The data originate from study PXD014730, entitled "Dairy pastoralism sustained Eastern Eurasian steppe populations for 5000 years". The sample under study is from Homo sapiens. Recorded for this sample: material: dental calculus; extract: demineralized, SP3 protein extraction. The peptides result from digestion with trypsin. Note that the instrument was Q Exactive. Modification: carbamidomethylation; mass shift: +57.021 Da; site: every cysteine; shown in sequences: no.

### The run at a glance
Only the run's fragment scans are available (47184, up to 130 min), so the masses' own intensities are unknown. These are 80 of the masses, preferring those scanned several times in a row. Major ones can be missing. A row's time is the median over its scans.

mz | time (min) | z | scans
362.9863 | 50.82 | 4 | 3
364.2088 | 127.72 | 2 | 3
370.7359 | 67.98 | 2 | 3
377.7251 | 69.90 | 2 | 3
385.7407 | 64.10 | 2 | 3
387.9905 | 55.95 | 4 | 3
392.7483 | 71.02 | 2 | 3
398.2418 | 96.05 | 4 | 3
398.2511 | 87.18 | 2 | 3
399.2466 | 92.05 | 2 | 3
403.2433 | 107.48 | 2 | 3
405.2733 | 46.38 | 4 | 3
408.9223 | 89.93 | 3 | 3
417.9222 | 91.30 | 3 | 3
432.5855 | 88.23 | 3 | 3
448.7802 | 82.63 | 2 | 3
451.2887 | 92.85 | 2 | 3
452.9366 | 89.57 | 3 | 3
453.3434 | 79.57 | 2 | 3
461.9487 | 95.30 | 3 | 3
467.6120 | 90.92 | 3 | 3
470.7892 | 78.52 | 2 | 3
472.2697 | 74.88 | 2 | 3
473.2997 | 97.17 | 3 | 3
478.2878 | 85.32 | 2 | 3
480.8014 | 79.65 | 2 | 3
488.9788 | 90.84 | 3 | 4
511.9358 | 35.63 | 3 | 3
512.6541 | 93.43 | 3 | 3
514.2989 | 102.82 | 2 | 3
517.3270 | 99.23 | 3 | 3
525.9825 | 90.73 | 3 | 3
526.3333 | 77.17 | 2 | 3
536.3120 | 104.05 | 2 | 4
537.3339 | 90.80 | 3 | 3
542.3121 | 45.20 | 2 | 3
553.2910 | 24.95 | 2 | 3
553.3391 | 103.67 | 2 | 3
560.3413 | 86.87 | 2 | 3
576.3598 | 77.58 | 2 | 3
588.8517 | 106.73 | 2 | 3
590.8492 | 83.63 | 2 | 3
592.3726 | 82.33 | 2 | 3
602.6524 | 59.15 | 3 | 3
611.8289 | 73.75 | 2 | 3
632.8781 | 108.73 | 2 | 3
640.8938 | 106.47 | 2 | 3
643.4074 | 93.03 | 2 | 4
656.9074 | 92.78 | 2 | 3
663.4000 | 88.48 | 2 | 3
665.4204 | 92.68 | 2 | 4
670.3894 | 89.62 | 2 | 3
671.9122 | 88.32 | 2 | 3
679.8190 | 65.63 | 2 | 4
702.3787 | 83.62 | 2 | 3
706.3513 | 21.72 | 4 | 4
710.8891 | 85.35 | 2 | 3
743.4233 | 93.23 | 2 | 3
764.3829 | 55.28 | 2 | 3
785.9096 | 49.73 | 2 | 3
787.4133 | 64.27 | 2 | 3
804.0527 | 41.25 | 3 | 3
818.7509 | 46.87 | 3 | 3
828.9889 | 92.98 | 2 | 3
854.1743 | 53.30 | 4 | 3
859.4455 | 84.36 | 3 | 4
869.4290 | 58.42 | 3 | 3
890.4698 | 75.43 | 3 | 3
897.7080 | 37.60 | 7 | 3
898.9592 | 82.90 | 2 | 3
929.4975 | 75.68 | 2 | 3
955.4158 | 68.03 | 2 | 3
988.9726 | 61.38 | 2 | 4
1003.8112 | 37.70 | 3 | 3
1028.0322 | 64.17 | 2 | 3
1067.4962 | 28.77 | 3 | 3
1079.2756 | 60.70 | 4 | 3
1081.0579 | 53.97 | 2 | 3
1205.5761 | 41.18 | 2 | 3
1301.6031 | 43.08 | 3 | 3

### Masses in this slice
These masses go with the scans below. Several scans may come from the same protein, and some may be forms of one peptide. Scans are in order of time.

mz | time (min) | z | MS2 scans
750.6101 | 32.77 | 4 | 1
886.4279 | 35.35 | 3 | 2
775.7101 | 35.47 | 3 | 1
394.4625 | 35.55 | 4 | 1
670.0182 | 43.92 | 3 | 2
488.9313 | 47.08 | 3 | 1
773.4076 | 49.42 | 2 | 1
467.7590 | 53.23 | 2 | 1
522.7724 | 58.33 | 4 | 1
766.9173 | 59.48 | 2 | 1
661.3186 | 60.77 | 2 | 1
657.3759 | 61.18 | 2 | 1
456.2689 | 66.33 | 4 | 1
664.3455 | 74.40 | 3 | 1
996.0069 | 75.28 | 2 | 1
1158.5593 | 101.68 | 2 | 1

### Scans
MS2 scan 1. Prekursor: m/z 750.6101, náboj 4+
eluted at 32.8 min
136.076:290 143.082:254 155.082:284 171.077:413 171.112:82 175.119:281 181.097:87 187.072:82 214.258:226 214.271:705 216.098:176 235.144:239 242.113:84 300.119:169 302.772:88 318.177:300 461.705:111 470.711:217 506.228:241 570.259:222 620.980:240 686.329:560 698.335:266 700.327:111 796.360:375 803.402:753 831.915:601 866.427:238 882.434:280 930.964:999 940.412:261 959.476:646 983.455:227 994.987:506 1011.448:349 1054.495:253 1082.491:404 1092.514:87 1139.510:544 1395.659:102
Annotation: 318.177 = y_3 +GNK; 700.327 = y_7; 1395.659 = y_15; 698.335 = y_15^2; 803.402 = y_17^2 +PI; 831.915 = y_18^2 +G; 882.434 = y_19^2 +T; 930.964 = y_20^2 +P; 620.980 = y_20^3; 959.476 = y_21^2 +G; 994.987 = y_22^2 +A; 187.072 = b_2 +GE; 796.360 = b_8; 940.412 = b_10 +SG; 470.711 = b_10^2; 1011.448 = b_11 +A; 506.228 = b_11^2; 1082.491 = b_12 +A; 1139.510 = b_13 +G; 570.259 = b_13^2; 461.705 = b_10-18^2; 983.455 = a_11; 1054.495 = a_12; 143.082 = AA internal; 155.082 = GP internal; 171.077 = P(ox)G internal; 171.112 = IG internal; 216.098 = SGA internal; 242.113 = GPS internal; 300.119 = P(ox)GE internal
Peptide: GERGPP(ox)GESGAAGPTGPIGSRGPSGPP(ox)GPDGNK (prob. 0.35); anything else (prob. 0.65)
Protein: Collagen alpha-2(I) chain (COL1A2, P08123), if the peptide is right

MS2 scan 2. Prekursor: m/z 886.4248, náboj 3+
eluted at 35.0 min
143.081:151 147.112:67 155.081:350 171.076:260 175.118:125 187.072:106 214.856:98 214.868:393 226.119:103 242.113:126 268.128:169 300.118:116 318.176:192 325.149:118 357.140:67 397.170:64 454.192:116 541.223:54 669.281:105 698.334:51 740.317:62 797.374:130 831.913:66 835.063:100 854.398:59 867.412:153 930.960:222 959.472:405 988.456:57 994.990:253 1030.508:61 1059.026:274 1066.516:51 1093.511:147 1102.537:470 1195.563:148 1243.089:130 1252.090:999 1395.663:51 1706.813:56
Annotation: 147.112 = y_1 +K; 318.176 = y_3 +GN; 797.374 = y_8; 854.398 = y_9 +G; 1395.663 = y_15; 698.334 = y_15^2; 831.913 = y_18^2 +GPI; 959.472 = y_21^2 +GPT; 994.990 = y_22^2 +A; 1030.508 = y_23^2 +A; 1059.026 = y_24^2 +G; 1102.537 = y_25^2 +S; 1195.563 = y_27^2 +GE; 1252.090 = y_28^2 +P(ox); 835.063 = y_28^3; 867.412 = y_29^3 +P; 155.081 = b_2 +GP; 268.128 = b_3 +P(ox); 325.149 = b_4 +G; 454.192 = b_5 +E; 541.223 = b_6 +S; 669.281 = b_8 +GA; 740.317 = b_9 +A; 1243.089 = y_28-18^2; 143.081 = AA internal; 171.076 = P(ox)G internal; 187.072 = GE internal; 226.119 = AGP internal; 242.113 = GPS internal; 300.118 = P(ox)GE internal; 397.170 = PP(ox)GE internal
Peptide: GPP(ox)GESGAAGPTGPIGSRGPSGPP(ox)GPDGNK (prob. 0.35); anything else (prob. 0.65)
Protein: Collagen alpha-2(I) chain (COL1A2, P08123), if the peptide is right

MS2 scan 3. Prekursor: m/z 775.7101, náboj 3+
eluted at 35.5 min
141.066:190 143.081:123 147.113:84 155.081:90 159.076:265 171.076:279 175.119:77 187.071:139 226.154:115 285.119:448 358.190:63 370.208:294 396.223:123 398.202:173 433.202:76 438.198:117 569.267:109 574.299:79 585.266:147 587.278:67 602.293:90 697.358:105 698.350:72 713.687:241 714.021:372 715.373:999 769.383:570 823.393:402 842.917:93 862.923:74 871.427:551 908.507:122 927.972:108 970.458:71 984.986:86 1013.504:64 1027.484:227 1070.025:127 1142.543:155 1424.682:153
Annotation: 147.113 = y_1 +K; 433.202 = y_4 +NGD; 715.373 = y_7 +PGK; 358.190 = y_7^2; 1142.543 = y_12; 769.383 = y_16^2; 842.917 = y_17^2 +F; 871.427 = y_18^2 +G; 927.972 = y_19^2 +I; 984.986 = y_20^2 +N; 1013.504 = y_21^2 +G; 1070.025 = y_22^2 +P(ox); 713.687 = y_22^3; 187.071 = b_2 +GE; 697.358 = y_7-18; 698.350 = y_7-17; 970.458 = y_10-18; 862.923 = y_18-17^2; 159.076 = a_2; 143.081 = P(ox)G-28 internal; 155.081 = GP internal; 171.076 = P(ox)G internal; 226.154 = PK internal; 285.119 = P(ox)GN internal; 396.223 = P(ox)GPK internal; 398.202 = P(ox)GNI internal; 569.267 = PGKNGD internal; 602.293 = P(ox)GNIGF internal; 714.021 = y_22^3 13C
Peptide: GEP(ox)GNIGFP(ox)GPKGPTGDPGKNGDK (prob. 0.35); anything else (prob. 0.65)
Protein: Collagen alpha-2(I) chain (COL1A2, P08123), if the peptide is right

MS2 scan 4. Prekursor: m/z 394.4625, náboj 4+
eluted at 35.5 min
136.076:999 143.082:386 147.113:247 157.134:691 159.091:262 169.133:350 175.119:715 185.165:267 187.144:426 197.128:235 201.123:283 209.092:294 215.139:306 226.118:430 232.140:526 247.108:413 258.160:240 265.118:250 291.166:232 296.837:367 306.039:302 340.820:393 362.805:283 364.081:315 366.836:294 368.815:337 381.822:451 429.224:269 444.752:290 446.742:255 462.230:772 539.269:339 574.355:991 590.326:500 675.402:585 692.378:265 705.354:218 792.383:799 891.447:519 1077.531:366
Annotation: 175.119 = y_1 +R; 232.140 = y_2 +G; 462.230 = y_4 +TE; 590.326 = y_5 +K; 705.354 = y_6 +N(deam); 792.383 = y_7 +S; 891.447 = y_8 +V; 1077.531 = y_9 +W; 539.269 = y_9^2; 143.082 = b_2 +AA; 429.224 = NKW internal; 159.091 = Imm-W
Peptide: AAINKWVSN(deam)KTEGR (prob. 0.99)
Protein: Antithrombin-III (SERPINC1, P01008)

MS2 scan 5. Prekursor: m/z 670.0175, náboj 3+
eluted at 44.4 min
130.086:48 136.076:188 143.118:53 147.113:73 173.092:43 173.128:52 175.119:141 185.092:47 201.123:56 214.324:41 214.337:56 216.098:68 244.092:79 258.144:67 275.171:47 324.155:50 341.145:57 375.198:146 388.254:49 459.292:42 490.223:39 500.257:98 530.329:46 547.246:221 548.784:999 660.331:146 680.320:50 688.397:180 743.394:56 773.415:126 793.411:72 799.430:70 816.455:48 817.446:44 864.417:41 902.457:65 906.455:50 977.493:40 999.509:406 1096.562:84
Annotation: 147.113 = y_1 +K; 275.171 = y_2 +Q; 388.254 = y_3 +L; 459.292 = y_4 +A; 530.329 = y_5 +A; 688.397 = y_7 +GT; 816.455 = y_8 +Q; 201.123 = b_2 +IS; 258.144 = b_5^2 +Q(deam)KG; 743.394 = b_7 +LD; 906.455 = b_8 +Y; 977.493 = b_9 +A; 130.086 = y_1-17; 799.430 = y_8-17; 173.128 = a_2; 136.076 = Imm-Y
Peptide: ISQ(deam)KGLDYASQQGTAALQK (prob. 0.70); anything else (prob. 0.30)
Protein: Bactericidal permeability-increasing protein (BPI, P17213), if the peptide is right

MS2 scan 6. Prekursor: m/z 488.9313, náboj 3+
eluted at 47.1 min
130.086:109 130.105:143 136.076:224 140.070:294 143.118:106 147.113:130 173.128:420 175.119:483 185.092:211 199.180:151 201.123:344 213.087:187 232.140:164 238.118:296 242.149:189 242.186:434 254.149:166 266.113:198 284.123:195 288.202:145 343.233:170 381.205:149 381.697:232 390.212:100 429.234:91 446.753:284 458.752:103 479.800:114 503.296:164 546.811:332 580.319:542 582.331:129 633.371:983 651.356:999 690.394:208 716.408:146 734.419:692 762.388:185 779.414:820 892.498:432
Annotation: 175.119 = y_1 +R; 232.140 = y_2 +G; 580.319 = y_5 +GYK; 651.356 = y_6 +A; 779.414 = y_7 +Q; 390.212 = y_7^2; 892.498 = y_8 +L; 446.753 = y_8^2; 503.296 = y_9^2 +L; 546.811 = y_10^2 +S; 582.331 = y_11^2 +A; 762.388 = y_7-17; 381.697 = y_7-17^2; 213.087 = b_2-18; 284.123 = b_3-18; 173.128 = SL-28 internal; 201.123 = SL internal; 242.149 = LQ internal; 136.076 = Imm-Y
Peptide: ETAASLLQAGYKGR (prob. 0.99)
Protein: Prothrombin (F2, P00734)

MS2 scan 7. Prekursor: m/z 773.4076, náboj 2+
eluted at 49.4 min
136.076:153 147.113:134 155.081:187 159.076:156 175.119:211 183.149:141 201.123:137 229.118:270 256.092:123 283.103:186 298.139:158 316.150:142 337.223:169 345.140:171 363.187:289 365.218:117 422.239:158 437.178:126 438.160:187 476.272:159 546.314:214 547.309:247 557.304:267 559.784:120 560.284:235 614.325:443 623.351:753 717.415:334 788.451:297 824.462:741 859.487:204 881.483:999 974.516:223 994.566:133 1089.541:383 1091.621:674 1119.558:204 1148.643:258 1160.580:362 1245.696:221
Annotation: 175.119 = y_1 +R; 557.304 = y_5; 614.325 = y_6 +G; 824.462 = y_8 +PI; 881.483 = y_9 +G; 994.566 = y_10 +L; 1091.621 = y_11 +P; 546.314 = y_11^2; 1148.643 = y_12 +G; 1245.696 = y_13 +P; 623.351 = y_13^2; 283.103 = b_3-18; 437.178 = b_5-18; 438.160 = b_5-17; 159.076 = a_2; 155.081 = PG internal; 365.218 = PGPL internal; 422.239 = PGPLG internal
Peptide: EGNPGPLGPIGP(ox)P(ox)GVR (prob. 0.40); anything else (prob. 0.60)
Protein: Collagen alpha-2(V) chain (COL5A2, P05997), if the peptide is right

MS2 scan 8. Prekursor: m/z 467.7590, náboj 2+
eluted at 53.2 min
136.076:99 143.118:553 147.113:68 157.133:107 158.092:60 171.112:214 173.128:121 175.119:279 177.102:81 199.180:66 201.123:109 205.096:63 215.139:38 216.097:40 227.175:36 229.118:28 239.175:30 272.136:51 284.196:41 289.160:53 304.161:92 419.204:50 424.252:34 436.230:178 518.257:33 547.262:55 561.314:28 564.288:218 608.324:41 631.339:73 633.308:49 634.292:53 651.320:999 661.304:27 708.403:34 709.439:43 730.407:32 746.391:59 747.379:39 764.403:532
Annotation: 175.119 = y_1 +R; 304.161 = y_2 +E; 564.288 = y_4 +M(ox)I; 651.320 = y_5 +S; 764.403 = y_6 +L; 171.112 = b_2 +GI; 284.196 = b_3 +L; 518.257 = b_5 +SM(ox); 631.339 = b_6 +I; 158.092 = y_1-17; 547.262 = y_4-17; 633.308 = y_5-18; 634.292 = y_5-17; 746.391 = y_6-18; 747.379 = y_6-17; 143.118 = a_2; 173.128 = LS-28 internal; 199.180 = IL-28 internal; 201.123 = LS internal; 227.175 = IL internal
Peptide: GILSM(ox)IER (prob. 0.90)
Protein: IQ domain-containing protein H (IQCH, Q86VS3)

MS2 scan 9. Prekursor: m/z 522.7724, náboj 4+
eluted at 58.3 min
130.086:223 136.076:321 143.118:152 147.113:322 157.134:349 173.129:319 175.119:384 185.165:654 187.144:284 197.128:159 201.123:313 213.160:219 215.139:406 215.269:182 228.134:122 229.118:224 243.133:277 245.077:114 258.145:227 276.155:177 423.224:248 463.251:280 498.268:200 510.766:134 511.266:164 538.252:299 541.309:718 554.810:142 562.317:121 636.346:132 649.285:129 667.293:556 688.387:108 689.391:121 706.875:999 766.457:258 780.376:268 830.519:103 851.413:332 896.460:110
Annotation: 147.113 = y_1 +K; 276.155 = y_2 +E; 423.224 = y_3 +F; 538.252 = y_4 +D; 667.293 = y_5 +E; 780.376 = y_6 +L; 851.413 = y_7 +A; 213.160 = b_2 +LV; 541.309 = b_5 +GRD; 766.457 = b_7 +PK; 498.268 = b_9^2 +NN(deam); 554.810 = b_10^2 +L; 130.086 = y_1-17; 258.145 = y_2-18; 649.285 = y_5-18; 185.165 = a_2; 201.123 = N(deam)L-28 internal; 215.139 = LE-28 internal; 229.118 = N(deam)L internal; 243.133 = LE internal; 245.077 = ED internal
Peptide: LVGRDPKNN(deam)LEALEDFEK (prob. 0.55); LVGRDPKN(deam)NLEALEDFEK (prob. 0.40)
The doubt is over which residue is modified.
Protein: Lipocalin-1 (LCN1, P31025)

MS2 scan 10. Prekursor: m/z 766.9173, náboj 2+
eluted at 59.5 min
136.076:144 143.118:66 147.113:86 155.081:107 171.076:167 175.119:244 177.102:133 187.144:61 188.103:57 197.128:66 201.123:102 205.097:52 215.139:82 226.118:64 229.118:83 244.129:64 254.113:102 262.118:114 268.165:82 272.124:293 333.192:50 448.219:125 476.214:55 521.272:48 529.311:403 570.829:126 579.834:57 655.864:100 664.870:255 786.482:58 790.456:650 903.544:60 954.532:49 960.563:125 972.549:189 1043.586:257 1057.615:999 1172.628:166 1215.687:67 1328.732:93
Annotation: 175.119 = y_1 +R; 790.456 = y_7; 903.544 = y_8 +L; 960.563 = y_9 +G; 1057.615 = y_10 +P; 529.311 = y_10^2; 579.834 = y_11^2 +T; 1215.687 = y_12 +G; 1328.732 = y_13 +P(ox); 664.870 = y_13^2; 205.097 = b_2 +GF; 476.214 = b_5 +P(ox)GT; 570.829 = y_11-18^2; 655.864 = y_13-18^2; 177.102 = a_2; 448.219 = a_5; 155.081 = PG internal; 171.076 = P(ox)G internal; 254.113 = P(ox)GT-18 internal; 268.165 = PGL internal; 272.124 = P(ox)GT internal; 333.192 = GFK internal
Peptide: GFP(ox)GTPGLP(ox)GFKGIR (prob. 0.75); anything else (prob. 0.25)
Protein: Collagen alpha-2(I) chain (COL1A2, P08123), if the peptide is right

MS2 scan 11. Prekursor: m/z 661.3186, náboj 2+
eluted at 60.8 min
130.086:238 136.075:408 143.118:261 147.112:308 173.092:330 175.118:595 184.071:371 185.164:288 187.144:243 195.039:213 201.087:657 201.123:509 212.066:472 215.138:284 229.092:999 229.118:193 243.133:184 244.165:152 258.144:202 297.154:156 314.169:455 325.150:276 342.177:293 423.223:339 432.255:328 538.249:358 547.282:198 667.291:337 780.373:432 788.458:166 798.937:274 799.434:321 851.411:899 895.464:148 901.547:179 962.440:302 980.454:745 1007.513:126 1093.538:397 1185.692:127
Annotation: 147.112 = y_1 +K; 423.223 = y_3 +FE; 538.249 = y_4 +D; 667.291 = y_5 +E; 780.373 = y_6 +L; 851.411 = y_7 +A; 980.454 = y_8 +E; 1093.538 = y_9 +L; 229.092 = b_2 +NN; 342.177 = b_3 +L; 130.086 = y_1-17; 258.144 = y_2-18; 962.440 = y_8-18; 212.066 = b_2-17; 325.150 = b_3-17; 173.092 = EA-28 internal; 201.087 = EA internal; 215.138 = LE-28 internal; 243.133 = LE internal; 314.169 = LEA internal
Peptide: NNLEALEDFEK (prob. 0.99)
Protein: Lipocalin-1 (LCN1, P31025) (or a close relative)

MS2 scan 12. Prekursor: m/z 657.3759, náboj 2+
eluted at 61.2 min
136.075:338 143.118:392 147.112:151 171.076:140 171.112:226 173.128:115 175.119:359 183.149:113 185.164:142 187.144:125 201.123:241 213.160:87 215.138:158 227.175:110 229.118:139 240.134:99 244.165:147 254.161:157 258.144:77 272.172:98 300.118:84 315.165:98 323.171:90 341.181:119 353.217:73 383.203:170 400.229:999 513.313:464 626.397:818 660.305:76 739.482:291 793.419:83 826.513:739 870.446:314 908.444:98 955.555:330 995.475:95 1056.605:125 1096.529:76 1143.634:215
Annotation: 400.229 = y_3 +PRQ; 513.313 = y_4 +I; 626.397 = y_5 +L; 739.482 = y_6 +I; 826.513 = y_7 +S; 955.555 = y_8 +E; 1056.605 = y_9 +T; 1143.634 = y_10 +S; 171.112 = b_2 +GL; 258.144 = b_3 +S; 383.203 = y_3-17; 240.134 = b_3-18; 341.181 = b_4-18; 143.118 = a_2; 173.128 = LS-28 internal; 201.123 = LS internal; 227.175 = IL internal; 254.161 = PR internal
Peptide: GLSTESILIPRQ (prob. 0.99)
Protein: Lipocalin-1 (LCN1, P31025) (or a close relative)

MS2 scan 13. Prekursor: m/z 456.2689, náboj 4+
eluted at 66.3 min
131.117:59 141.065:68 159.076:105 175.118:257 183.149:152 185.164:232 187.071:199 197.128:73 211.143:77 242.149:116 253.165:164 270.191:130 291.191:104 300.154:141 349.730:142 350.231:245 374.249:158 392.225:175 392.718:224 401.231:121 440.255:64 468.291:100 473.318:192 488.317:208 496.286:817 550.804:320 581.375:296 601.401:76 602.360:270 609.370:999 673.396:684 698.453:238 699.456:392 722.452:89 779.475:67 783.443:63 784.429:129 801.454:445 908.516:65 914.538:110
Annotation: 473.318 = y_4; 602.360 = y_5 +Q(deam); 673.396 = y_6 +A; 550.804 = y_10^2; 609.370 = b_6; 722.452 = b_7 +I; 784.429 = y_7-18; 392.718 = y_7-18^2
Peptide: VVGPKQIQVAEAQ(deam)NVLK (prob. 0.65); VVGPKQIQVAEAQNVLK selected as M+1 (prob. 0.05); VVGPKQIQ(deam)VAEAQNVLK (prob. 0.05); VVGPKQIQVAEAQN(deam)VLK (prob. 0.05); anything else (prob. 0.20)
Protein: Dynein axonemal heavy chain 14 (DNAH14, Q0VDD8), if the peptide is right

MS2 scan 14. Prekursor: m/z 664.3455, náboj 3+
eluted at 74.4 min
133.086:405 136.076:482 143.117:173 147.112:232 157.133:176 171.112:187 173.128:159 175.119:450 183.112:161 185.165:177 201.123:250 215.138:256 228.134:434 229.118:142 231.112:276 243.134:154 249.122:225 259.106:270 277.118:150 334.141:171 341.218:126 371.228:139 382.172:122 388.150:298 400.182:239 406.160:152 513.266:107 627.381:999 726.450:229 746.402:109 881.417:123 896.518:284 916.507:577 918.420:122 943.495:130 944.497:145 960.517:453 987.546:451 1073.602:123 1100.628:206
Annotation: 147.112 = y_1 +K; 627.381 = y_6; 726.450 = y_7 +V; 960.517 = y_9 +SM(ox); 1073.602 = y_10 +I; 277.118 = b_2 +EF; 406.160 = b_3 +Q(deam); 918.420 = b_8; 896.518 = y_9-64; 943.495 = y_9-17; 259.106 = b_2-18; 388.150 = b_3-18; 249.122 = a_2; 334.141 = SM(ox)V internal; 400.182 = PSSQ internal; 513.266 = PSSQI internal; 944.497 = y_9-17 13C
Peptide: EFQ(deam)LPSSQISM(ox)VPNVGLK (prob. 0.90)
Protein: Bactericidal permeability-increasing protein (BPI, P17213)

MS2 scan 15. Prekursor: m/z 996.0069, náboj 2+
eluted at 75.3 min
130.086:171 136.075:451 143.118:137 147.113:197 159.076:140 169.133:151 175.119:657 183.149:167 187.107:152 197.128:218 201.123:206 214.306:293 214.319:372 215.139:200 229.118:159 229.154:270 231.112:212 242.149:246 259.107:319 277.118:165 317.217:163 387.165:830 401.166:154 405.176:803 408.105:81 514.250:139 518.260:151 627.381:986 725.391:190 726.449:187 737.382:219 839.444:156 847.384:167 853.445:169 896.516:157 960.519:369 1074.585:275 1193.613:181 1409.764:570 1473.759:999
Annotation: 147.113 = y_1 +K; 317.217 = y_3 +GL; 627.381 = y_6 +PNV; 726.449 = y_7 +V; 960.519 = y_9 +SM(ox); 1473.759 = y_14; 737.382 = y_14^2; 277.118 = b_2 +EF; 405.176 = b_3 +Q; 518.260 = b_4 +L; 130.086 = y_1-17; 896.516 = y_9-64; 1409.764 = y_14-64; 259.107 = b_2-18; 387.165 = b_3-18; 169.133 = VP-28 internal; 197.128 = VP internal; 201.123 = IS internal; 242.149 = QL internal; 401.166 = PSSQ(deam) internal; 514.250 = PSSQ(deam)I internal
Peptide: EFQLPSSQ(deam)ISM(ox)VPNVGLK (prob. 0.45); anything else (prob. 0.55)
Protein: Bactericidal permeability-increasing protein (BPI, P17213), if the peptide is right

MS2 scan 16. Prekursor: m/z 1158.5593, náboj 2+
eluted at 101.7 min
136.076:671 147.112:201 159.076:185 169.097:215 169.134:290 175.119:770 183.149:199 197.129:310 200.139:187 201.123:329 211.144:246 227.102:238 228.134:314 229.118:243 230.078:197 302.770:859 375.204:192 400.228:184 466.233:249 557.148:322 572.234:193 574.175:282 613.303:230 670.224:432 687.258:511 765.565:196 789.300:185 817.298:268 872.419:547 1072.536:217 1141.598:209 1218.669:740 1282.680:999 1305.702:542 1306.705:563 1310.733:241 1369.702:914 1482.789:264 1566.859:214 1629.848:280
Annotation: 147.112 = y_1 +K; 466.233 = y_4 +AM(ox)T; 613.303 = y_5 +F; 872.419 = y_8 +STA; 1072.536 = y_10 +SI; 1282.680 = y_12 +PL; 1369.702 = y_13 +S; 1482.789 = y_14 +L; 1629.848 = y_15 +F; 230.078 = b_2 +NN(deam); 574.175 = b_5 +N(deam)DN; 687.258 = b_6 +I; 1218.669 = y_12-64; 1305.702 = y_13-64; 557.148 = b_5-17; 817.298 = b_7-17; 183.149 = PL-28 internal; 200.139 = NI-28 internal; 201.123 = LS internal; 211.144 = PL internal; 228.134 = NI internal; 375.204 = NIF internal; 1306.705 = y_13-64 13C
Peptide: NN(deam)N(deam)DNIFLSPLSISTAFAM(ox)TK (prob. 0.55); NN(deam)NDN(deam)IFLSPLSISTAFAM(ox)TK (prob. 0.30); N(deam)NN(deam)DNIFLSPLSISTAFAM(ox)TK (prob. 0.10)
The doubt is over which residue is modified.
Protein: Antithrombin-III (SERPINC1, P41361, Bos taurus), a common contaminant

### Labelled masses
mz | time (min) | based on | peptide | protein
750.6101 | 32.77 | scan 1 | GERGPP(ox)GESGAAGPTGPIGSRGPSGPP(ox)GPDGNK (only a guess) | COL1A2, if the peptide is right
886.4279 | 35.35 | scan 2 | GPP(ox)GESGAAGPTGPIGSRGPSGPP(ox)GPDGNK (only a guess) | COL1A2, if the peptide is right
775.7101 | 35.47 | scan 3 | GEP(ox)GNIGFP(ox)GPKGPTGDPGKNGDK (only a guess) | COL1A2, if the peptide is right
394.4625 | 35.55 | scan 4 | AAINKWVSN(deam)KTEGR | SERPINC1
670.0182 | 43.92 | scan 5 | ISQ(deam)KGLDYASQQGTAALQK (uncertain) | BPI, if the peptide is right
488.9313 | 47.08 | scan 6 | ETAASLLQAGYKGR | F2
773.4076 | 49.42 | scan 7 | EGNPGPLGPIGP(ox)P(ox)GVR (only a guess) | COL5A2, if the peptide is right
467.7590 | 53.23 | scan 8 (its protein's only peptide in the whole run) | GILSM(ox)IER | IQCH (rests on one peptide)
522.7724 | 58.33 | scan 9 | LVGRDPKNN(deam)LEALEDFEK (site uncertain) | LCN1
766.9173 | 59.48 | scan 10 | GFP(ox)GTPGLP(ox)GFKGIR (uncertain) | COL1A2, if the peptide is right
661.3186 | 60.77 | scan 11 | NNLEALEDFEK | LCN1 (or a close relative)
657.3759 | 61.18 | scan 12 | GLSTESILIPRQ | LCN1 (or a close relative)
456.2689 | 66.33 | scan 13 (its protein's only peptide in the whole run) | VVGPKQIQVAEAQ(deam)NVLK (uncertain) | DNAH14, if the peptide is right (rests on one peptide)
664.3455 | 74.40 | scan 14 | EFQ(deam)LPSSQISM(ox)VPNVGLK | BPI
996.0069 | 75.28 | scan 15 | EFQLPSSQ(deam)ISM(ox)VPNVGLK (only a guess) | BPI, if the peptide is right
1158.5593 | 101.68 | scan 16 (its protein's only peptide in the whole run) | NN(deam)N(deam)DNIFLSPLSISTAFAM(ox)TK (site uncertain) | SERPINC1 of Bos taurus, a contaminant (rests on one peptide)

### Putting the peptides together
- Scans 9, 11 and 12: 3 peptides of Lipocalin-1 (LCN1, P31025). These scans cover residues 133-150 and 156-167 of its 176 residues. 2 of the peptides could also come from a close relative.